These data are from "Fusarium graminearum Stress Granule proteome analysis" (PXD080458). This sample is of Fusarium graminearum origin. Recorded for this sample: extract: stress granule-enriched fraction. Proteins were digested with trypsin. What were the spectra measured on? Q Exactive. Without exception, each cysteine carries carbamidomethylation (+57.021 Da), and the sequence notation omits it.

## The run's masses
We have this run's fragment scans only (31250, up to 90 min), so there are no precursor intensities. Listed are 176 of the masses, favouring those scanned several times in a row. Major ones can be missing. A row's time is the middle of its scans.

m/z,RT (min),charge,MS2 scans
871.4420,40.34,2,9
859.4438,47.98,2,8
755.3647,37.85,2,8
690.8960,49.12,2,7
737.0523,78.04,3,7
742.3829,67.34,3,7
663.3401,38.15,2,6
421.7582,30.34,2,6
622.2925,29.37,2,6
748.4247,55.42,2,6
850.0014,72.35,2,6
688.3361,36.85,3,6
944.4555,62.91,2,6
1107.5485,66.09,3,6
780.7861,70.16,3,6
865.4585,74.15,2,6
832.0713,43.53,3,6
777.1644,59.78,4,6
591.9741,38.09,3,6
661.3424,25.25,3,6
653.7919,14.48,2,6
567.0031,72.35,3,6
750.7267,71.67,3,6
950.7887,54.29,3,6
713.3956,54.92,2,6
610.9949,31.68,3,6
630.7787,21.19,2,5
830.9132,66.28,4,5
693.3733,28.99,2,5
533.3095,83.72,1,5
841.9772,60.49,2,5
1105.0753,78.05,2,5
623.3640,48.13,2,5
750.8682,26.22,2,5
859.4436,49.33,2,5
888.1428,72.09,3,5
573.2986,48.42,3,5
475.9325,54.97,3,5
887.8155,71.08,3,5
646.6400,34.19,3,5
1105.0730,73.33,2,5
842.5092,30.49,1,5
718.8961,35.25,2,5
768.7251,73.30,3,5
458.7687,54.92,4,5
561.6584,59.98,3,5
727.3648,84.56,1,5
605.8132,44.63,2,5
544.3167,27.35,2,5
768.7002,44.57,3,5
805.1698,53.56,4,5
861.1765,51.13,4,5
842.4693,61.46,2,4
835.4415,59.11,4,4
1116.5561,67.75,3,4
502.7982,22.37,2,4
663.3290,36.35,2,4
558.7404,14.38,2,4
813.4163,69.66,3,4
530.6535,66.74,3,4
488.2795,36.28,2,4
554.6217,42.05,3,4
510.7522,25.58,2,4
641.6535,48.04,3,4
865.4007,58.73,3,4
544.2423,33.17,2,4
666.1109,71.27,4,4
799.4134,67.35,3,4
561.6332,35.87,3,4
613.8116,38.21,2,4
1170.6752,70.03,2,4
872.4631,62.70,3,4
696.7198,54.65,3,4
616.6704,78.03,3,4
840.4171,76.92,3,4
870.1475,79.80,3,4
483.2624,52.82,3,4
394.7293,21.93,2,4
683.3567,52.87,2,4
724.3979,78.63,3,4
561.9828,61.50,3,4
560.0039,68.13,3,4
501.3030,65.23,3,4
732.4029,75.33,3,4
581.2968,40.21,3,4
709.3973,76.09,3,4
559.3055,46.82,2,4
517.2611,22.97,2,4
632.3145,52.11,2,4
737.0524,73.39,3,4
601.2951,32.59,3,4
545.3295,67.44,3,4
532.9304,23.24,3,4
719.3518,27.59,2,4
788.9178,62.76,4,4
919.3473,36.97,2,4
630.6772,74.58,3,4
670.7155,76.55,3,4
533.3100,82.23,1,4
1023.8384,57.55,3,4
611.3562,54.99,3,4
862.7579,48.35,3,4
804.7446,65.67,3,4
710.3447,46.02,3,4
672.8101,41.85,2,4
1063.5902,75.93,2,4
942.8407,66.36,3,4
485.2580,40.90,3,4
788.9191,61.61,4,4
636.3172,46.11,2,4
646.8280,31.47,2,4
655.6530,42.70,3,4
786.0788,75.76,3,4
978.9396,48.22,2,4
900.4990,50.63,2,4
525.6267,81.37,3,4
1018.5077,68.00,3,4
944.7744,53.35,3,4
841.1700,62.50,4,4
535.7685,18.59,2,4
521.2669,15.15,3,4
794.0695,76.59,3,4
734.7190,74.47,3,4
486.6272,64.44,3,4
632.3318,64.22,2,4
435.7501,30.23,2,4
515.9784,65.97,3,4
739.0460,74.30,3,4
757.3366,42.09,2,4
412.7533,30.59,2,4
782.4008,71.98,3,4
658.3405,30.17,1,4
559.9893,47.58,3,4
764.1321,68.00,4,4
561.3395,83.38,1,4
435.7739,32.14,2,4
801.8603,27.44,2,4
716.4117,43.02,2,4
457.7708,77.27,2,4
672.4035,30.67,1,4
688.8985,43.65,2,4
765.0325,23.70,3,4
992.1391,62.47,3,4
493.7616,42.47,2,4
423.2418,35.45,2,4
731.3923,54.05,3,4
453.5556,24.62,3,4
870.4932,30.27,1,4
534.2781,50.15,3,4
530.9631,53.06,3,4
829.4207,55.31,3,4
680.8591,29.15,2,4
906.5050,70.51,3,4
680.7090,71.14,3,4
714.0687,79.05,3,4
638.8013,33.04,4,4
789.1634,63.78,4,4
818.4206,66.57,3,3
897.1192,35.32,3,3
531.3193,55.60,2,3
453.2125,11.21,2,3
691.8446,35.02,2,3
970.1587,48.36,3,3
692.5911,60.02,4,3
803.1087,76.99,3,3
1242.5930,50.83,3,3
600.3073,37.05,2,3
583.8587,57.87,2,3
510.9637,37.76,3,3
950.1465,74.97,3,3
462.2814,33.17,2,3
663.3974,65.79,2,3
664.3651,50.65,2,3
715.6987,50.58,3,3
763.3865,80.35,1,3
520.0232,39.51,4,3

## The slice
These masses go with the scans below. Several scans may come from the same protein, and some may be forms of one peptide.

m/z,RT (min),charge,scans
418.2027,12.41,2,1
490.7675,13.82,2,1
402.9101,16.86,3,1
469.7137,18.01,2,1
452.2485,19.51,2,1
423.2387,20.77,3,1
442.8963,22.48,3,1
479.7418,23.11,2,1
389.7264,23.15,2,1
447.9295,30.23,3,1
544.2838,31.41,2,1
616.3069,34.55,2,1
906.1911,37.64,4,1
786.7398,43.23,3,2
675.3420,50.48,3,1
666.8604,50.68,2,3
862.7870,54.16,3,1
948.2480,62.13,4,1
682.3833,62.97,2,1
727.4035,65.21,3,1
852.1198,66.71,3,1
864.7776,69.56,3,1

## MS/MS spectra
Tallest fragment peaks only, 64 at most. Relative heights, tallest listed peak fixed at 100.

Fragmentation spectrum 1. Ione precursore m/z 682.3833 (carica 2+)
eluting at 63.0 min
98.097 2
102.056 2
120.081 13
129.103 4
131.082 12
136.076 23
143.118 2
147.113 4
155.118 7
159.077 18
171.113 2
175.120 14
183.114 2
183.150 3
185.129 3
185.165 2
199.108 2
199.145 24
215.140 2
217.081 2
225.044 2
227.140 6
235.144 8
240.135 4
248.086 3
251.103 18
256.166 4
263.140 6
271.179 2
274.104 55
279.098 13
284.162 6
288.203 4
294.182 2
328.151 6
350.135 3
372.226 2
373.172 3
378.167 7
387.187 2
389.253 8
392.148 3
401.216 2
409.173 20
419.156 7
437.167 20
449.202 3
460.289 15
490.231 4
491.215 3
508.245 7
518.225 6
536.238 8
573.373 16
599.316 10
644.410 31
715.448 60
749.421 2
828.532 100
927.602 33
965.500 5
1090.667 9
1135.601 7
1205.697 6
Ions assigned: 131.08 a2 | 136.08 imm(Y) | 159.08 b2 | 175.12 y1 | 185.13 internal IA | 215.14 internal TL | 235.14 internal YV-CO | 251.10 internal DY-CO | 256.17 internal IAA | 263.14 internal YV | 271.18 y2-NH3 | 274.10 b3 | 279.10 internal DY | 288.20 y2 | 350.14 internal ADY | 372.23 y3-NH3 | 378.17 internal DYV | 389.25 y3 | 409.17 a4 | 419.16 b4-H2O | 437.17 b4 | 449.20 internal ADYV | 460.29 y4 | 508.25 a5 | 518.23 b5-H2O | 536.24 b5 | 573.37 y5 | 644.41 y6 | 715.45 y7 | 828.53 y8 | 927.60 y9 | 1090.67 y10 | 1205.70 y11
First choice: SADYVIAALATLR
ID confidence: confident
Source protein: Carrier domain-containing protein (FUG_LOCUS428818, A0A2H3G409, Gibberella zeae)

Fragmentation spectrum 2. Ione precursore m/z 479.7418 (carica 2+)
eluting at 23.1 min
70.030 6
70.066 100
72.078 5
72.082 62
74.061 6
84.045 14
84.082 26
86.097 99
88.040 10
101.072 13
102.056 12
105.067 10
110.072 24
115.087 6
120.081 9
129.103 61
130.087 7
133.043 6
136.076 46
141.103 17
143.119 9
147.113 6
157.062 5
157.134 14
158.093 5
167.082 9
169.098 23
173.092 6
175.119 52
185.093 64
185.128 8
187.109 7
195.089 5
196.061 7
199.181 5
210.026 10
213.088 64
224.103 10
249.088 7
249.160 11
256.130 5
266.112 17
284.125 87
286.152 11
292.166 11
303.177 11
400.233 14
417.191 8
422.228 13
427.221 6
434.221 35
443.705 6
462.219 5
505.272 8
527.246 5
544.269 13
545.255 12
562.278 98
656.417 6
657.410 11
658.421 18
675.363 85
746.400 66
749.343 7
Ions assigned: 70.07 imm(P) | 84.05 imm(Q-NH3) | 86.10 imm(L/I) | 88.04 a1 | 101.07 imm(Q) | 141.10 internal PA-CO | 157.13 internal AI-CO | 158.09 y1-NH3 | 169.10 internal PA | 175.12 y1 | 185.09 a2 | 185.13 internal AI | 213.09 b2 | 256.13 a3 | 266.11 b3-H2O | 284.13 b3 | 286.15 y2-NH3 | 303.18 y2 | 417.19 y3-NH3 | 422.23 y7^2 | 434.22 y3 | 544.27 y4-H2O | 545.26 y4-NH3 | 562.28 y4 | 675.36 y5 | 746.40 y6
First choice: DPAIQMQR
ID confidence: confident
Source protein: Dephospho-CoA kinase (MDCFG202_LOCUS292294, A0A9N8WRZ5, Gibberella zeae)

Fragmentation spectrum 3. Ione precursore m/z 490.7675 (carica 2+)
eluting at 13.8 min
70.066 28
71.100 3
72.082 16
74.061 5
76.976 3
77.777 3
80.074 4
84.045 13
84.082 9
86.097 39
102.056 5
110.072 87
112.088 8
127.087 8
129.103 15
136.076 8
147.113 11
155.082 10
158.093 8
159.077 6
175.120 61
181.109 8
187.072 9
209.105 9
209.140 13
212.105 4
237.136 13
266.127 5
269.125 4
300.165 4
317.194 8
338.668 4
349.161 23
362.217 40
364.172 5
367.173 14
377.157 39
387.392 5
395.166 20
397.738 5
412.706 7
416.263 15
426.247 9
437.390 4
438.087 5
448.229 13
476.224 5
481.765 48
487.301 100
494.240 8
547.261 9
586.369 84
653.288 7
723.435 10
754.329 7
Ions assigned: 72.08 imm(V) | 84.05 imm(E-H2O) | 102.06 a1 | 110.07 imm(H) | 112.09 imm(R-NH3) | 158.09 y1-NH3 | 159.08 a2 | 175.12 y1 | 181.11 internal AH-CO | 187.07 b2 | 209.11 internal AH | 209.14 internal HV-CO | 237.14 internal HV | 266.13 internal GAH | 300.17 y3-NH3 | 317.19 y3 | 362.22 y7^2 | 367.17 a4 | 377.16 b4-H2O | 395.17 b4 | 397.74 y8^2 | 416.26 y4 | 426.25 y9^2 | 476.22 b5-H2O | 481.77 precursor-H2O^2 | 487.30 y5 | 494.24 b5 | 547.26 b6-H2O | 586.37 y6 | 723.44 y7
First choice: EGAHVAVAAR
ID confidence: confident
Source protein: Carrier domain-containing protein (FUG_LOCUS428818, A0A2H3G409, Gibberella zeae)

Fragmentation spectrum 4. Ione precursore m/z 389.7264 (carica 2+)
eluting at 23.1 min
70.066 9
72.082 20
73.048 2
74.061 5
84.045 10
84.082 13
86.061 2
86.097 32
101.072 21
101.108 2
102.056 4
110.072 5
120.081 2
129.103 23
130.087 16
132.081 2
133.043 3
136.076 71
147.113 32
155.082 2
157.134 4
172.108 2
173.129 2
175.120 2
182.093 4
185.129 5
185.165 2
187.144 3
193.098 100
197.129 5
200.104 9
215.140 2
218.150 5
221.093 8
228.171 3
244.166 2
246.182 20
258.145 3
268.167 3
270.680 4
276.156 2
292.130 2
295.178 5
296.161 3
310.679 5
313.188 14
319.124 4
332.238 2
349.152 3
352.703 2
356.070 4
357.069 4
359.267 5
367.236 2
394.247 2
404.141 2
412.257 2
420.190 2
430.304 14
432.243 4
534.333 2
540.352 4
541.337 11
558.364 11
Ions assigned: 72.08 imm(V) | 84.05 imm(Q-NH3) | 84.08 imm(K-NH3) | 86.10 imm(L/I) | 101.07 imm(Q) | 101.11 imm(K) | 129.10 y1-H2O | 130.09 y1-NH3 | 136.08 imm(Y) | 147.11 y1 | 157.13 internal AI-CO | 172.11 internal QA-CO | 185.13 internal AI | 193.10 a2 | 200.10 internal QA | 221.09 b2 | 228.17 y2-H2O | 246.18 y2 | 292.13 internal YQ | 313.19 internal QAI | 349.15 b3 | 352.70 y6-NH3^2 | 359.27 y3 | 412.26 internal QAIV | 420.19 b4 | 430.30 y4 | 541.34 y5-NH3 | 558.36 y5
First choice: GYQAIVK
ID confidence: confident
Source protein: Dephospho-CoA kinase (MDCFG202_LOCUS292294, A0A9N8WRZ5, Gibberella zeae)

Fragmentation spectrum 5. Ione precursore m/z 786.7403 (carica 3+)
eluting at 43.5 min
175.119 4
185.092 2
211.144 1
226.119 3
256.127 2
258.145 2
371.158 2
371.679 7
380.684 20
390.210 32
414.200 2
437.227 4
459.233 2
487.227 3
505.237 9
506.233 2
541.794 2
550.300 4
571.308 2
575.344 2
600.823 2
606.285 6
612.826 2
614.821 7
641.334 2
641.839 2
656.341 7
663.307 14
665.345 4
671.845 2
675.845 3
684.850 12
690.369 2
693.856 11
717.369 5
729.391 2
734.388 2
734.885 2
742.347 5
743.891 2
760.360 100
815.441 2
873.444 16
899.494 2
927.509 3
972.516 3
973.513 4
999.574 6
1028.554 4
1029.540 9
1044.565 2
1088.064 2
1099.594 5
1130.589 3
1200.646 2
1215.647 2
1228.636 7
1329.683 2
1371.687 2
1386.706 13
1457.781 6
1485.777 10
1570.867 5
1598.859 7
Ions assigned: none made
First choice: unknown

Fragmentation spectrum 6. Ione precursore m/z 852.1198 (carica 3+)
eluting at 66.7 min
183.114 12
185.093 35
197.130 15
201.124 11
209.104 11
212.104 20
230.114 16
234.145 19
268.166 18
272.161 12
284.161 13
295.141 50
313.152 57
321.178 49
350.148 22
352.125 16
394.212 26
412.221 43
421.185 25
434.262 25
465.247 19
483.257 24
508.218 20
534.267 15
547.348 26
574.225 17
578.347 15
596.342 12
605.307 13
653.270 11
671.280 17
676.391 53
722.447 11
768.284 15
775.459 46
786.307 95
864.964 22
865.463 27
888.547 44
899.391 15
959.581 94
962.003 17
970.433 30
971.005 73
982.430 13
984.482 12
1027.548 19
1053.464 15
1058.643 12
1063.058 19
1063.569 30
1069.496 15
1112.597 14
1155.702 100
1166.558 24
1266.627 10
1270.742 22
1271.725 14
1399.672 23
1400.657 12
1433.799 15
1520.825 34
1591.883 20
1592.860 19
Ions assigned: 183.11 internal TV-H2O | 197.13 internal PV | 201.12 internal TV | 209.10 internal HA | 212.10 b3-H2O | 230.11 b3 | 234.15 y2 | 268.17 internal PVA | 272.16 internal TVA | 313.15 b4-H2O | 321.18 y3 | 350.15 internal PDH | 412.22 b5-H2O | 421.19 internal PDHA | 434.26 y4 | 483.26 b6-H2O | 508.22 internal PDHAS | 547.35 y5 | 596.34 b7-H2O | 671.28 internal PDHASY | 676.39 y6 | 775.46 y7 | 864.96 y16^2 | 865.46 y16^2+i | 888.55 y8 | 959.58 y9 | 962.00 y18-H2O^2 | 971.01 y18^2 | 1027.55 y19^2 | 1058.64 y10 | 1063.06 y20^2 | 1063.57 y20^2+i | 1112.60 y21^2 | 1155.70 y11 | 1266.63 b13-H2O | 1270.74 y12 | 1433.80 y13 | 1520.83 y14
First choice: GATTVAIPDHASYDPVALVELLSSK
ID confidence: confident
Source protein: Carrier domain-containing protein (FUG_LOCUS428818, A0A2H3G409, Gibberella zeae)

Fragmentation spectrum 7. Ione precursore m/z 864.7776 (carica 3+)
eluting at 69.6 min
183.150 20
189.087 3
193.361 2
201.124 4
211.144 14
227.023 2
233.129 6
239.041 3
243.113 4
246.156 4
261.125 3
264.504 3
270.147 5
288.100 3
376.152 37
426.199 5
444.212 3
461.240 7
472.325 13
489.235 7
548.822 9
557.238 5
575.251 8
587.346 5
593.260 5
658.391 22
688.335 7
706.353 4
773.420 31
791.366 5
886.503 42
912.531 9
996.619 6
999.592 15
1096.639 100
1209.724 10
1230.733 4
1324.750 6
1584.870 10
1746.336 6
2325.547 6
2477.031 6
Ions assigned: 183.15 internal LP-CO | 189.09 b2 | 201.12 internal TV | 211.14 internal LP | 233.13 internal PY-CO | 246.16 y2 | 261.13 internal PY | 270.15 b3-H2O | 376.15 internal PYD | 444.21 b5-H2O | 472.33 y4 | 489.24 internal PYDL | 548.82 y10^2 | 575.25 b6-H2O | 587.35 y5 | 593.26 b6 | 658.39 y6 | 688.34 b7-H2O | 706.35 b7 | 773.42 y7 | 886.50 y8 | 999.59 y9 | 1096.64 y10 | 1209.72 y11 | 1324.75 y12 | 1584.87 y14
First choice: STVSSMLSSQPYDLPIIDADILAR
ID confidence: confident
Source protein: Dephospho-CoA kinase (MDCFG202_LOCUS292294, A0A9N8WRZ5, Gibberella zeae)

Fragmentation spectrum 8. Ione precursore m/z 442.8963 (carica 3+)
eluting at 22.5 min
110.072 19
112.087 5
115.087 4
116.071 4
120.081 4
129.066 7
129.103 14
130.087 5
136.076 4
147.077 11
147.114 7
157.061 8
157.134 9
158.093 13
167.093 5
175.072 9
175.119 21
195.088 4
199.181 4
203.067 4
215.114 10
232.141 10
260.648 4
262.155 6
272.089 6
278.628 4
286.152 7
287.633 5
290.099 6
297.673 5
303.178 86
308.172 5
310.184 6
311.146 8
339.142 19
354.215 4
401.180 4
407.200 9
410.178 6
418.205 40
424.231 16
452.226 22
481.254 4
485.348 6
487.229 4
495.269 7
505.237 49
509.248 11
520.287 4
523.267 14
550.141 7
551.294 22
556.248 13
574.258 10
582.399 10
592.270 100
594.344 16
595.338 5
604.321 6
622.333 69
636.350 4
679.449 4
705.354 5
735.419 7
Ions assigned: 110.07 imm(H) | 112.09 imm(R-NH3) | 129.07 internal AG | 147.08 internal SS-CO | 157.06 internal SS-H2O | 158.09 y1-NH3 | 167.09 internal GH-CO | 175.07 internal SS | 175.12 y1 | 195.09 internal GH | 203.07 internal SD | 215.11 y2-NH3 | 232.14 y2 | 272.09 internal SSD-H2O | 286.15 y3-NH3 | 287.63 y6-H2O^2 | 290.10 internal SSD | 303.18 y3 | 308.17 internal GHI | 311.15 a4 | 339.14 b4 | 401.18 y4-NH3 | 418.21 y4 | 424.23 a5 | 452.23 b5 | 487.23 y5-H2O | 505.24 y5 | 551.29 b6 | 574.26 y6-H2O | 592.27 y6 | 604.32 b7-H2O | 622.33 b7 | 705.35 y7 | 735.42 b8
First choice: GSGHIVAISSDAGR
ID confidence: confident
Source protein: Carrier domain-containing protein (FUG_LOCUS428818, A0A2H3G409, Gibberella zeae)

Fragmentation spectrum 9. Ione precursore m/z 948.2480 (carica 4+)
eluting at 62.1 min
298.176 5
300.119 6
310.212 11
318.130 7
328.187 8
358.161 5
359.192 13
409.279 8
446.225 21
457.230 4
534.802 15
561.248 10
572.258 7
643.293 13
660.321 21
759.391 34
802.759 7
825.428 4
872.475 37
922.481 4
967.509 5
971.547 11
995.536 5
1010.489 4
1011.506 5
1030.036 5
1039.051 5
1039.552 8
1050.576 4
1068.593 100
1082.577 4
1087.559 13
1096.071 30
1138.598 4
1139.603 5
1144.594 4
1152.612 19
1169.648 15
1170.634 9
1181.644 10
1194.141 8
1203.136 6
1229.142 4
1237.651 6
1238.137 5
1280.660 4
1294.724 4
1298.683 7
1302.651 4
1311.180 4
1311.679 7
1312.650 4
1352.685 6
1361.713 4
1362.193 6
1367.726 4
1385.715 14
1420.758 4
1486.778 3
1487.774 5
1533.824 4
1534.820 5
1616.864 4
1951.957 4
Ions assigned: 298.18 internal PTV | 300.12 internal DSP | 310.21 internal PVI | 318.13 internal TSE | 328.19 b3 | 358.16 internal IED | 359.19 y3 | 409.28 internal PVIV | 446.23 y4 | 457.23 b4 | 534.80 y10^2 | 561.25 y5 | 572.26 b5 | 643.29 b6 | 660.32 y6 | 759.39 y7 | 872.48 y8 | 971.55 y9 | 995.54 b18^2 | 1030.04 b19-H2O^2 | 1039.05 b19^2 | 1039.55 b19^2+i | 1050.58 y10-H2O | 1068.59 y10 | 1087.56 b20-NH3^2 | 1096.07 b20^2 | 1144.59 b32^3 | 1152.61 b21^2 | 1169.65 y11 | 1181.64 b11 | 1194.14 b22-H2O^2 | 1203.14 b22^2 | 1237.65 b23-H2O^2 | 1238.14 b23-NH3^2 | 1280.66 y12-H2O | 1294.72 b12 | 1298.68 y12 | 1302.65 b24-NH3^2 | 1311.18 b24^2 | 1311.68 b24^2+i | 1352.69 b25-H2O^2 | 1361.71 b25^2 | 1367.73 y13-H2O | 1385.72 y13 | 1486.78 y14 | 1487.77 y14+i
First choice: DVIEDAKPTVILTQLEHSSNLTSETPVIVVDSPDK
ID confidence: confident
Source protein: Carrier domain-containing protein (FUG_LOCUS428818, A0A2H3G409, Gibberella zeae)

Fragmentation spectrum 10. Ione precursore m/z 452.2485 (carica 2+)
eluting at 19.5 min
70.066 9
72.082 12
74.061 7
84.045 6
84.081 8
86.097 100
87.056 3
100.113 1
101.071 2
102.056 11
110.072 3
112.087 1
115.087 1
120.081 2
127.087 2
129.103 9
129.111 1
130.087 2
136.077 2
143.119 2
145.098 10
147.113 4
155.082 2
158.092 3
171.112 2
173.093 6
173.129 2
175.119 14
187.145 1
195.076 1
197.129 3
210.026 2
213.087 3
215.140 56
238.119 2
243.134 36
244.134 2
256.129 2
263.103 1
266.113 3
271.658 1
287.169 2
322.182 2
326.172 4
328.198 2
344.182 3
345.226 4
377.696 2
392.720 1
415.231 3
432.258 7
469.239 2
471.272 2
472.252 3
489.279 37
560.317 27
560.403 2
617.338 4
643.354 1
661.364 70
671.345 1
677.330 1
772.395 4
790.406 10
Ions assigned: 74.06 imm(T) | 84.05 imm(E-H2O) | 86.10 imm(L/I) | 102.06 imm(E) | 112.09 imm(R-NH3) | 143.12 internal GL-CO | 145.10 internal TA-CO | 155.08 internal TA-H2O | 158.09 y1-NH3 | 171.11 internal GL | 173.09 internal TA | 175.12 y1 | 215.14 a2 | 243.13 b2 | 271.66 y6-H2O^2 | 322.18 y7-H2O^2 | 326.17 b3-H2O | 328.20 y3-NH3 | 344.18 b3 | 345.23 y3 | 415.23 y4-NH3 | 432.26 y4 | 471.27 y5-H2O | 472.25 y5-NH3 | 489.28 y5 | 560.32 y6 | 643.35 y7-H2O | 661.36 y7 | 772.40 y8-H2O | 790.41 y8
First choice: LETAGSGLR
ID confidence: confident
Source protein: Carrier domain-containing protein (FUG_LOCUS428818, A0A2H3G409, Gibberella zeae)

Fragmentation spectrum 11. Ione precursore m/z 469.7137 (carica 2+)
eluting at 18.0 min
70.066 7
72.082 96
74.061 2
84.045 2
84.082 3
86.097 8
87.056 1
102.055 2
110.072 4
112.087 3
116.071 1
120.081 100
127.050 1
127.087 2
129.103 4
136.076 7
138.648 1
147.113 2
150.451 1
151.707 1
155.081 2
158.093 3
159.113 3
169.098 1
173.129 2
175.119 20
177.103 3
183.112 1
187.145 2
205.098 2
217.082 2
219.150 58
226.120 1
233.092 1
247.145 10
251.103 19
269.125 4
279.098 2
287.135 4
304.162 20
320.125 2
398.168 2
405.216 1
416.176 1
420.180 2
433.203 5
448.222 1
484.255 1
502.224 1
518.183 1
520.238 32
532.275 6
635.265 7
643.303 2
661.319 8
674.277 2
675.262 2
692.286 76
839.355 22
Ions assigned: 72.08 imm(V) | 84.05 imm(E-H2O) | 102.06 imm(E) | 112.09 imm(R-NH3) | 120.08 imm(F) | 158.09 y1-NH3 | 175.12 y1 | 177.10 internal FG-CO | 205.10 internal FG | 217.08 internal SE | 219.15 a2 | 247.15 b2 | 287.14 y2-NH3 | 320.13 internal FGD | 416.18 y3-NH3 | 420.18 y7^2 | 433.20 y3 | 502.22 y4-H2O | 520.24 y4 | 635.27 b6 | 674.28 y6-H2O | 675.26 y6-NH3 | 692.29 y6 | 839.36 y7
First choice: VFGDSEER
ID confidence: confident
Source protein: Dephospho-CoA kinase (MDCFG202_LOCUS292294, A0A9N8WRZ5, Gibberella zeae)

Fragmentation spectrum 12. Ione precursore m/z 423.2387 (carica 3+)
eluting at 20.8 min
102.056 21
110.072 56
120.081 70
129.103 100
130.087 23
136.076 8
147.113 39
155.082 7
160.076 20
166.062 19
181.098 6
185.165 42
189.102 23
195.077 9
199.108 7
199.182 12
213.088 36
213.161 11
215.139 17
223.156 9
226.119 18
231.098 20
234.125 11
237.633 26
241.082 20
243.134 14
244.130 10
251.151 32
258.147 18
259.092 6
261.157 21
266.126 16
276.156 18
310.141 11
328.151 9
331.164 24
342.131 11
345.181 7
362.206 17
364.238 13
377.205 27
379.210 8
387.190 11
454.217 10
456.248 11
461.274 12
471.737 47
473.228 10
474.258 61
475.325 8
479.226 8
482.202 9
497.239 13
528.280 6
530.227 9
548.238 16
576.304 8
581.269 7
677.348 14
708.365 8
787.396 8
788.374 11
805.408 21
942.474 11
Ions assigned: 110.07 imm(H) | 129.10 y1-H2O | 130.09 y1-NH3 | 147.11 y1 | 185.17 a2 | 213.16 b2 | 244.13 y2-NH3 | 261.16 y2 | 345.18 y3-NH3 | 362.21 y3 | 364.24 internal LIH | 379.21 internal IHQ | 461.27 y4 | 471.74 y8^2 | 482.20 internal HQTD | 528.28 y9^2 | 576.30 y5 | 677.35 y6 | 787.40 y7-H2O | 805.41 y7 | 942.47 y8
First choice: VLIHQTDVTNK
ID confidence: confident
Source protein: Carrier domain-containing protein (FUG_LOCUS428818, A0A2H3G409, Gibberella zeae)

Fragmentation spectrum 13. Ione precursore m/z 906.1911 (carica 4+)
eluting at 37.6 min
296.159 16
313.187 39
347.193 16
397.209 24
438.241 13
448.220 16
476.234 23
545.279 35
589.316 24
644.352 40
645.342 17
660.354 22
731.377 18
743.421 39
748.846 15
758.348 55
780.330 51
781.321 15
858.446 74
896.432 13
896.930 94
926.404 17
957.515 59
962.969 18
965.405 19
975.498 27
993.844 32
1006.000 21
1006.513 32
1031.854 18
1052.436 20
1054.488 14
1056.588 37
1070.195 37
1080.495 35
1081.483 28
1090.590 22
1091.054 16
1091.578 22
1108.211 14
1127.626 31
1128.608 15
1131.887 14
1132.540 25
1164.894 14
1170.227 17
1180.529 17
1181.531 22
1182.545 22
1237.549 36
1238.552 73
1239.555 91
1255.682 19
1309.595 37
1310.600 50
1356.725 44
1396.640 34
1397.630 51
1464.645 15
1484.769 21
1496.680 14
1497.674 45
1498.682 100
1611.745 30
Ions assigned: 545.28 y4 | 644.35 y5 | 743.42 y6 | 858.45 y7 | 957.52 y8 | 993.84 y28^3 | 1006.00 y19^2 | 1031.85 y29^3 | 1056.59 y9 | 1091.05 y21^2 | 1108.21 y31^3 | 1127.63 y10 | 1131.89 y32^3 | 1170.23 y33^3 | 1239.56 b24-NH3^2 | 1255.68 y11 | 1356.73 y12 | 1484.77 y13 | 1498.68 b14 | 1611.75 b15
First choice: LDADNNGSCRPQLGISGTSGHQTQAVVDVVNQQR
ID confidence: confident
Source protein: UBC core domain-containing protein (FUG_LOCUS114565, A0A2H3FQM8, Gibberella zeae)
Probably co-isolated: QAITSAGTGCMAALEAEK/2 at m/z 904.93, with 313.19 b3 | 347.19 y3 | 476.23 y4 | 1496.68 y15

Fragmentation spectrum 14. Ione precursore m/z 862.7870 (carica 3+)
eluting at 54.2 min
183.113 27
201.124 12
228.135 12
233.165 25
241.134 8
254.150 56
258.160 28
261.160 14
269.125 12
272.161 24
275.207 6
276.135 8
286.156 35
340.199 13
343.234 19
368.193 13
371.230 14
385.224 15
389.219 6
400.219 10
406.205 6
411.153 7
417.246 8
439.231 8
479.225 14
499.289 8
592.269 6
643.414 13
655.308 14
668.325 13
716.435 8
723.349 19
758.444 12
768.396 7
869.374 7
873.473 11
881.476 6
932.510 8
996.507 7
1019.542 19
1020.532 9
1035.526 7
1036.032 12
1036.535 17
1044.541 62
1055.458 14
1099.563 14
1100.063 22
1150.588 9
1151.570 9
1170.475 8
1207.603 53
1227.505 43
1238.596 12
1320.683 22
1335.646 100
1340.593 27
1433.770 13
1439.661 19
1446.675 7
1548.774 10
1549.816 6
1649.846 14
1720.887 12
Ions assigned: 183.11 b2-H2O | 201.12 b2 | 228.14 internal VQ | 254.15 b3-H2O | 269.13 internal PGN | 272.16 b3 | 275.21 y2 | 343.23 a4 | 368.19 internal PGNV | 371.23 b4 | 400.22 internal TAVQ | 439.23 internal PGNVA | 499.29 b5 | 716.44 y6 | 932.51 y8 | 1019.54 y9 | 1035.53 y20-H2O^2 | 1036.03 y20-NH3^2 | 1044.54 y20^2 | 1099.56 y21-H2O^2 | 1100.06 y21-NH3^2 | 1150.59 y10 | 1207.60 y11 | 1320.68 y12 | 1433.77 y13 | 1549.82 b16-H2O | 1649.85 y15 | 1720.89 y16
First choice: VTAVQPGNVATDLLGMSTDQEALKK
ID confidence: confident
Source protein: Carrier domain-containing protein (FUG_LOCUS428818, A0A2H3G409, Gibberella zeae)
Probably co-isolated: LFQPSDYDDLIIER/2 at m/z 862.43, with 261.16 b2 | 389.22 b3 | 417.25 y3 | 643.41 y5 | 758.44 y6 | 873.47 y7 | 1036.54 y8 | 1151.57 y9 | 1238.60 y10 | 1335.65 y11

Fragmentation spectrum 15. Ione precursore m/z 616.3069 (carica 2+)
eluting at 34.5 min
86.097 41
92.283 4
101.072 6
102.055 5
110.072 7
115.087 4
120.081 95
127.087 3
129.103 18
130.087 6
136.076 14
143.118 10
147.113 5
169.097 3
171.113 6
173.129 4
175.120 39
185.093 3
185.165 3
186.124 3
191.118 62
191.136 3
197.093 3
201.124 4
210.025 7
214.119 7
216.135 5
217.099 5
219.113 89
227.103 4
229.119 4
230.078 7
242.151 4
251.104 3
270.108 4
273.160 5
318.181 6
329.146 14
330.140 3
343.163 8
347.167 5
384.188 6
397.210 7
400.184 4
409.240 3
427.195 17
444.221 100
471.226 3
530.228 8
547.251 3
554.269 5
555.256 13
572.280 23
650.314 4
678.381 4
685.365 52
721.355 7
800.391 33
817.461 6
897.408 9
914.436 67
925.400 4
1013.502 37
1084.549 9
Ions assigned: 86.10 imm(L/I) | 101.07 imm(Q) | 120.08 imm(F) | 143.12 internal AV-CO | 171.11 internal AV | 175.12 y1 | 186.12 internal VN-CO | 191.12 a2 | 201.12 internal DL-CO | 214.12 internal VN | 219.11 b2 | 229.12 internal DL | 230.08 internal ND | 242.15 internal LQ | 270.11 internal PGD | 318.18 b3 | 329.15 internal VND | 330.14 y3-NH3 | 343.16 internal NDL | 347.17 y3 | 400.18 internal AVND | 427.20 y4-NH3 | 444.22 y4 | 530.23 b5-NH3 | 547.25 b5 | 554.27 y5-H2O | 555.26 y5-NH3 | 572.28 y5 | 685.37 y6 | 800.39 y7 | 897.41 y8-NH3 | 914.44 y8 | 1013.50 y9 | 1084.55 y10
First choice: FAVNDLQPGDR
ID confidence: confident
Source protein: Carrier domain-containing protein (FUG_LOCUS428818, A0A2H3G409, Gibberella zeae)

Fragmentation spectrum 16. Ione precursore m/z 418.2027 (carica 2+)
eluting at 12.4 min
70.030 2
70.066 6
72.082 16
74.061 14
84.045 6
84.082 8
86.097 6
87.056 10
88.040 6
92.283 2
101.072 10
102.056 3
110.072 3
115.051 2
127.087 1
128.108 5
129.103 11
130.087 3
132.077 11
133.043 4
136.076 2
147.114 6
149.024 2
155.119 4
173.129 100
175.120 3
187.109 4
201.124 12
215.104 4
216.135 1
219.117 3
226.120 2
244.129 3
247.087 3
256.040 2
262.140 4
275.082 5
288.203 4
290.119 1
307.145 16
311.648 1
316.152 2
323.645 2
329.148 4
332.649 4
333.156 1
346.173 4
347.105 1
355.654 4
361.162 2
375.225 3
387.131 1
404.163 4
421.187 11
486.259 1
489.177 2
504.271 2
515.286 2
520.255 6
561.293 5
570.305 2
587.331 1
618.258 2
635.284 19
Ions assigned: 72.08 imm(V) | 74.06 a1 | 84.08 imm(K-NH3) | 87.06 imm(N) | 88.04 imm(D) | 129.10 y1-H2O | 130.09 y1-NH3 | 133.04 imm(C(cam)) | 147.11 y1 | 173.13 a2 | 187.11 internal VD-CO | 201.12 b2 | 215.10 internal VD | 247.09 internal NC-CO | 275.08 internal NC | 290.12 y2-NH3 | 307.15 y2 | 316.15 b3 | 329.15 internal DVN | 404.16 y3-NH3 | 421.19 y3 | 489.18 internal DVNC | 520.26 y4 | 618.26 y5-NH3 | 635.28 y5
First choice: TVDVNCK
ID confidence: confident
Source protein: Carrier domain-containing protein (FUG_LOCUS428818, A0A2H3G409, Gibberella zeae)

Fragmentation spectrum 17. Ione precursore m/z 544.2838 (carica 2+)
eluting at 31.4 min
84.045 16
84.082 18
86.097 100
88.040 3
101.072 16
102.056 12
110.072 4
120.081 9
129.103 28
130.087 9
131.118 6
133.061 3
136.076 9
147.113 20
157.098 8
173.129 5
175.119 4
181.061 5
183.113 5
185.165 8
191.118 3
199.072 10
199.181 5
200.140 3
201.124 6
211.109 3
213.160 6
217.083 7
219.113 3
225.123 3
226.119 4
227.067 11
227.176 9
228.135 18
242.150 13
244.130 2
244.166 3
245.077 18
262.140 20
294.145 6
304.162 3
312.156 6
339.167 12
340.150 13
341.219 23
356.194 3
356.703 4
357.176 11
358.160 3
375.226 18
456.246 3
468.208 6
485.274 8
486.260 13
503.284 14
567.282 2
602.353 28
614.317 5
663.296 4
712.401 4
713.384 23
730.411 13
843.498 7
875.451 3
Ions assigned: 84.05 imm(E-H2O) | 84.08 imm(K-NH3) | 86.10 imm(L/I) | 88.04 imm(D) | 101.07 imm(Q) | 102.06 a1 | 129.10 y1-H2O | 130.09 y1-NH3 | 147.11 y1 | 200.14 internal QV-CO | 217.08 a2 | 227.07 b2-H2O | 228.14 internal QV | 242.15 internal LQ | 244.13 y2-H2O | 245.08 b2 | 262.14 y2 | 340.15 b3-H2O | 341.22 internal LQV | 356.19 internal QVQ | 356.70 y6-H2O^2 | 357.18 internal DLQ | 358.16 b3 | 375.23 y3 | 456.25 internal DLQV | 468.21 b4-H2O | 485.27 y4-H2O | 486.26 y4-NH3 | 503.28 y4 | 567.28 b5-H2O | 602.35 y5 | 712.40 y6-H2O | 713.38 y6-NH3 | 730.41 y6 | 843.50 y7
First choice: EDLQVQLDK
ID confidence: confident
Source protein: Dephospho-CoA kinase (MDCFG202_LOCUS292294, A0A9N8WRZ5, Gibberella zeae)

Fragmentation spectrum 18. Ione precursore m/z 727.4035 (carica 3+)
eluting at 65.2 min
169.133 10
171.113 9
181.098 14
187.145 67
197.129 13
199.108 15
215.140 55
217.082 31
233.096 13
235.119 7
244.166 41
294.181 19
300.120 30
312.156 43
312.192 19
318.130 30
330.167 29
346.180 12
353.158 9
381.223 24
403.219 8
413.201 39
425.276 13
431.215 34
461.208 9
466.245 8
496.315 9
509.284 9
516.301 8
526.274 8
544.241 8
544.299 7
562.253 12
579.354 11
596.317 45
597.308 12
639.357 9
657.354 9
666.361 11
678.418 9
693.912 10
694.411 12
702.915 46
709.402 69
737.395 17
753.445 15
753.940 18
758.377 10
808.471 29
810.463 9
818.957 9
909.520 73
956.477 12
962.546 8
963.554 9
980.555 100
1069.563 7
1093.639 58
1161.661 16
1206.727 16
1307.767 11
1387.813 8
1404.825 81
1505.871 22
Ions assigned: 171.11 internal TP-CO | 181.10 internal TP-H2O | 187.15 a2 | 197.13 b2-H2O | 199.11 internal TP | 215.14 b2 | 217.08 internal TD | 233.10 internal MT | 235.12 internal HP | 244.17 y2 | 294.18 internal PTL-H2O | 300.12 internal TDT-H2O | 312.16 b3-H2O | 312.19 internal PTL | 318.13 internal TDT | 330.17 b3 | 346.18 internal TLM | 353.16 internal SQH | 381.22 y3 | 403.22 a4 | 413.20 b4-H2O | 425.28 internal PTLL | 431.22 b4 | 461.21 internal DTLM | 466.25 internal LSQH | 496.32 internal PTLLA | 509.28 y4 | 516.30 a5 | 544.30 b5 | 596.32 y5 | 693.91 y13-H2O^2 | 694.41 y13-H2O^2+i | 702.92 y13^2 | 709.40 y6 | 753.45 y14^2 | 753.94 y14^2+i | 758.38 b7-H2O | 808.47 y7 | 818.96 y15^2 | 909.52 y8 | 956.48 b9-H2O | 962.55 y9-H2O | 963.55 y9-H2O+i | 980.56 y9 | 1069.56 b10-H2O | 1093.64 y10 | 1206.73 y11 | 1307.77 y12 | 1404.83 y13 | 1505.87 y14
First choice: ITDTLMTPTLLATVLSQHPK
ID confidence: confident
Source protein: Carrier domain-containing protein (FUG_LOCUS428818, A0A2H3G409, Gibberella zeae)

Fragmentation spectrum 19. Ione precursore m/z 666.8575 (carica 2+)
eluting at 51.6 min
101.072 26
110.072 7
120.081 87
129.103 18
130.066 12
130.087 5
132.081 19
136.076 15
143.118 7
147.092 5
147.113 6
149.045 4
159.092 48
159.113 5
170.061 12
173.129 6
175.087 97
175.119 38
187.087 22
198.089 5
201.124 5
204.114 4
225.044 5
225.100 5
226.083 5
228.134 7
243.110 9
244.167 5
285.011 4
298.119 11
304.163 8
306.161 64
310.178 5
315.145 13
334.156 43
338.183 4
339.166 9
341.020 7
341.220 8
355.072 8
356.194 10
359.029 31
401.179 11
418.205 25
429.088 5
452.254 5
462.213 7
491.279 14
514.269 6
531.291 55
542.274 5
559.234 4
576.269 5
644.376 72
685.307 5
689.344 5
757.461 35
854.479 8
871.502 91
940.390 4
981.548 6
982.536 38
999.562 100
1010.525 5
Ions assigned: 101.07 imm(Q) | 120.08 imm(F) | 159.09 imm(W) | 175.12 y1 | 228.13 internal NL | 243.11 internal QN | 304.16 y2 | 306.16 a2 | 315.15 internal WQ | 334.16 b2 | 341.22 internal NLI | 356.19 internal QNL | 401.18 y3-NH3 | 418.21 y3 | 462.21 b3 | 491.28 y8-H2O^2 | 514.27 y4-NH3 | 531.29 y4 | 542.27 internal WQNL | 559.23 b4-NH3 | 644.38 y5 | 689.34 b5 | 757.46 y6 | 854.48 y7-NH3 | 871.50 y7 | 981.55 y8-H2O | 982.54 y8-NH3 | 999.56 y8
First choice: FWQNLIINER
ID confidence: confident
Source protein: Dephospho-CoA kinase (MDCFG202_LOCUS292294, A0A9N8WRZ5, Gibberella zeae)

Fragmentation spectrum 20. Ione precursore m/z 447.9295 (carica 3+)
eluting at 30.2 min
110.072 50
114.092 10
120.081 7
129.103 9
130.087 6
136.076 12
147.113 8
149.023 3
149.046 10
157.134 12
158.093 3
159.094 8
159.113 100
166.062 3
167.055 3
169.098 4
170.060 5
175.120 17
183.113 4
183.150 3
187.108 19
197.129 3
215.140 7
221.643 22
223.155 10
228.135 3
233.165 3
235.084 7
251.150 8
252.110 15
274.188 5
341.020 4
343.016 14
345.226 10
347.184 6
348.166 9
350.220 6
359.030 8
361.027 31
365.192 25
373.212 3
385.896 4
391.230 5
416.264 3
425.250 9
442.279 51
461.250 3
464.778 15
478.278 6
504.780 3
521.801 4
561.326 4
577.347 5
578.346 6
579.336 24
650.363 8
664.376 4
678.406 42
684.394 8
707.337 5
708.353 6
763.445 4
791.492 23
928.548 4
Ions assigned: 110.07 imm(H) | 158.09 y1-NH3 | 159.11 a2 | 169.10 b2-H2O | 175.12 y1 | 187.11 b2 | 221.64 y4^2 | 223.16 internal HI-CO | 228.14 internal LN | 251.15 internal HI | 252.11 internal NH | 274.19 y2 | 345.23 y3 | 350.22 internal HIV | 365.19 internal LNH | 385.90 y10^3 | 425.25 y4-NH3 | 442.28 y4 | 464.78 y8^2 | 478.28 internal LNHI | 521.80 y9^2 | 578.35 y10^2 | 579.34 y5 | 664.38 b6 | 678.41 y6 | 763.45 b7 | 791.49 y7 | 928.55 y8
First choice: SVLNHIVHPAVR
ID confidence: confident
Source protein: Dephospho-CoA kinase (MDCFG202_LOCUS292294, A0A9N8WRZ5, Gibberella zeae)

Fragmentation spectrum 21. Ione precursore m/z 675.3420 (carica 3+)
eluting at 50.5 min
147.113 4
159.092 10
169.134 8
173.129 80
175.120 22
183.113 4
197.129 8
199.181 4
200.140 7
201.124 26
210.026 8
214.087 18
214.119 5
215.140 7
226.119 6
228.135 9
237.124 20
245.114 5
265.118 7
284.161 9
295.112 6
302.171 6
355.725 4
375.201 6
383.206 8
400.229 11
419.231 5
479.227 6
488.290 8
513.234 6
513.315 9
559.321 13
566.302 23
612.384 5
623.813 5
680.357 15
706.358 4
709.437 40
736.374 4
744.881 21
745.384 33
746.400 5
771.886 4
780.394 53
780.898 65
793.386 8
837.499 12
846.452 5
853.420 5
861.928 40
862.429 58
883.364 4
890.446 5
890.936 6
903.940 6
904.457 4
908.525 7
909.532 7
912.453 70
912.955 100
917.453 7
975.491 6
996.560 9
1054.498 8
Ions assigned: 159.09 imm(W) | 173.13 a2 | 175.12 y1 | 183.11 b2-H2O | 197.13 internal LT-H2O | 201.12 b2 | 215.14 internal LT | 237.12 internal TY-CO | 265.12 internal TY | 284.16 b3-H2O | 302.17 b3 | 375.20 y3 | 488.29 y4 | 559.32 y5 | 566.30 y9^2 | 623.81 y10^2 | 680.36 y11^2 | 736.37 y12-NH3^2 | 744.88 y12^2 | 745.38 y12^2+i | 771.89 y13-NH3^2 | 780.39 y13^2 | 780.90 y13^2+i | 846.45 y7 | 853.42 y14-NH3^2 | 861.93 y14^2 | 862.43 y14^2+i | 903.94 y15-NH3^2 | 912.45 y15^2 | 912.96 y15^2+i | 975.49 y8
First choice: SLTYAELDRETWALAER
ID confidence: confident
Source protein: Carrier domain-containing protein (FUG_LOCUS428818, A0A2H3G409, Gibberella zeae)

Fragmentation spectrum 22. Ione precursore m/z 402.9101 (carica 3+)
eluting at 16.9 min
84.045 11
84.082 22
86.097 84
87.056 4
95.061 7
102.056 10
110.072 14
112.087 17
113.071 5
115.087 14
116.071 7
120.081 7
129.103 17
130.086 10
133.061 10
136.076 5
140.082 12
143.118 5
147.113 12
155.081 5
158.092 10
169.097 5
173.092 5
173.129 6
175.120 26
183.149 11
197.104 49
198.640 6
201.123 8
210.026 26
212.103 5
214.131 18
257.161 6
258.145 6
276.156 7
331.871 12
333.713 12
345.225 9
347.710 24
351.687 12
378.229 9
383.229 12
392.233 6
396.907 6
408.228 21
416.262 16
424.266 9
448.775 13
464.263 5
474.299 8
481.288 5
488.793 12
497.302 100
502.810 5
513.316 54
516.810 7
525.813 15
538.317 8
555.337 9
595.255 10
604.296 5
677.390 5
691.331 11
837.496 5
Ions assigned: 86.10 imm(L/I) | 87.06 imm(N) | 112.09 imm(R-NH3) | 158.09 y1-NH3 | 169.10 internal PA | 175.12 y1 | 197.10 b2-NH3 | 214.13 b2 | 257.16 y5^2 | 331.87 y9^3 | 345.23 y3 | 347.71 b6^2 | 392.23 y7^2 | 396.91 precursor-H2O^3 | 416.26 y4 | 424.27 b4 | 448.78 y8^2 | 481.29 internal RPLN | 488.79 y9-NH3^2 | 497.30 y9^2 | 513.32 y5 | 516.81 b10^2 | 538.32 b5 | 677.39 b6-NH3
First choice: GRPLNRPALGR
ID confidence: confident
Source protein: Dephospho-CoA kinase (MDCFG202_LOCUS292294, A0A9N8WRZ5, Gibberella zeae)

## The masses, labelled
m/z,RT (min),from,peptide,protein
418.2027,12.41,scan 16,TVDVNCK,Carrier domain-containing protein (A0A2H3G409)
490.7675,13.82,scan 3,EGAHVAVAAR,Carrier domain-containing protein (A0A2H3G409)
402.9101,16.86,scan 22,GRPLNRPALGR,Dephospho-CoA kinase (A0A9N8WRZ5)
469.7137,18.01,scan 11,VFGDSEER,Dephospho-CoA kinase (A0A9N8WRZ5)
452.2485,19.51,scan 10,LETAGSGLR,Carrier domain-containing protein (A0A2H3G409)
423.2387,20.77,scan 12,VLIHQTDVTNK,Carrier domain-containing protein (A0A2H3G409)
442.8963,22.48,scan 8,GSGHIVAISSDAGR,Carrier domain-containing protein (A0A2H3G409)
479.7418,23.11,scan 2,DPAIQMQR,Dephospho-CoA kinase (A0A9N8WRZ5)
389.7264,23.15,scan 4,GYQAIVK,Dephospho-CoA kinase (A0A9N8WRZ5)
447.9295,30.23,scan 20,SVLNHIVHPAVR,Dephospho-CoA kinase (A0A9N8WRZ5)
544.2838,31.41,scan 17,EDLQVQLDK,Dephospho-CoA kinase (A0A9N8WRZ5)
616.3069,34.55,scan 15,FAVNDLQPGDR,Carrier domain-containing protein (A0A2H3G409)
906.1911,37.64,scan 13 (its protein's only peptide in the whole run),LDADNNGSCRPQLGISGTSGHQTQAVVDVVNQQR,UBC core domain-containing protein (A0A2H3FQM8) (rests on one peptide)
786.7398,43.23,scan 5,unassigned,-
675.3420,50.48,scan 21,SLTYAELDRETWALAER,Carrier domain-containing protein (A0A2H3G409)
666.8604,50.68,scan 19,FWQNLIINER,Dephospho-CoA kinase (A0A9N8WRZ5)
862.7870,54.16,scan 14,VTAVQPGNVATDLLGMSTDQEALKK,Carrier domain-containing protein (A0A2H3G409)
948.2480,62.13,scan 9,DVIEDAKPTVILTQLEHSSNLTSETPVIVVDSPDK,Carrier domain-containing protein (A0A2H3G409)
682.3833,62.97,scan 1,SADYVIAALATLR,Carrier domain-containing protein (A0A2H3G409)
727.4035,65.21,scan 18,ITDTLMTPTLLATVLSQHPK,Carrier domain-containing protein (A0A2H3G409)
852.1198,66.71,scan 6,GATTVAIPDHASYDPVALVELLSSK,Carrier domain-containing protein (A0A2H3G409)
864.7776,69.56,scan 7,STVSSMLSSQPYDLPIIDADILAR,Dephospho-CoA kinase (A0A9N8WRZ5)

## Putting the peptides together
- Scans 1, 3, 6, 8, 9, 10, 12, 14, 15, 16, 18 and 21: 12 peptides of Carrier domain-containing protein (FUG_LOCUS428818, A0A2H3G409, Gibberella zeae). These scans cover residues 33-49, 68-80, 99-133, 189-199, 217-241, 243-262, 1064-1073, 1092-1102, 1145-1151, 1168-1181 and 1206-1239 of its 1282 residues.
- Scans 2, 4, 7, 11, 17, 19, 20 and 22: 8 peptides of Dephospho-CoA kinase (MDCFG202_LOCUS292294, A0A9N8WRZ5, Gibberella zeae). These scans cover residues 570-593, 602-608, 634-644, 646-653, 658-669, 713-720, 768-776 and 808-817 of its 1158 residues.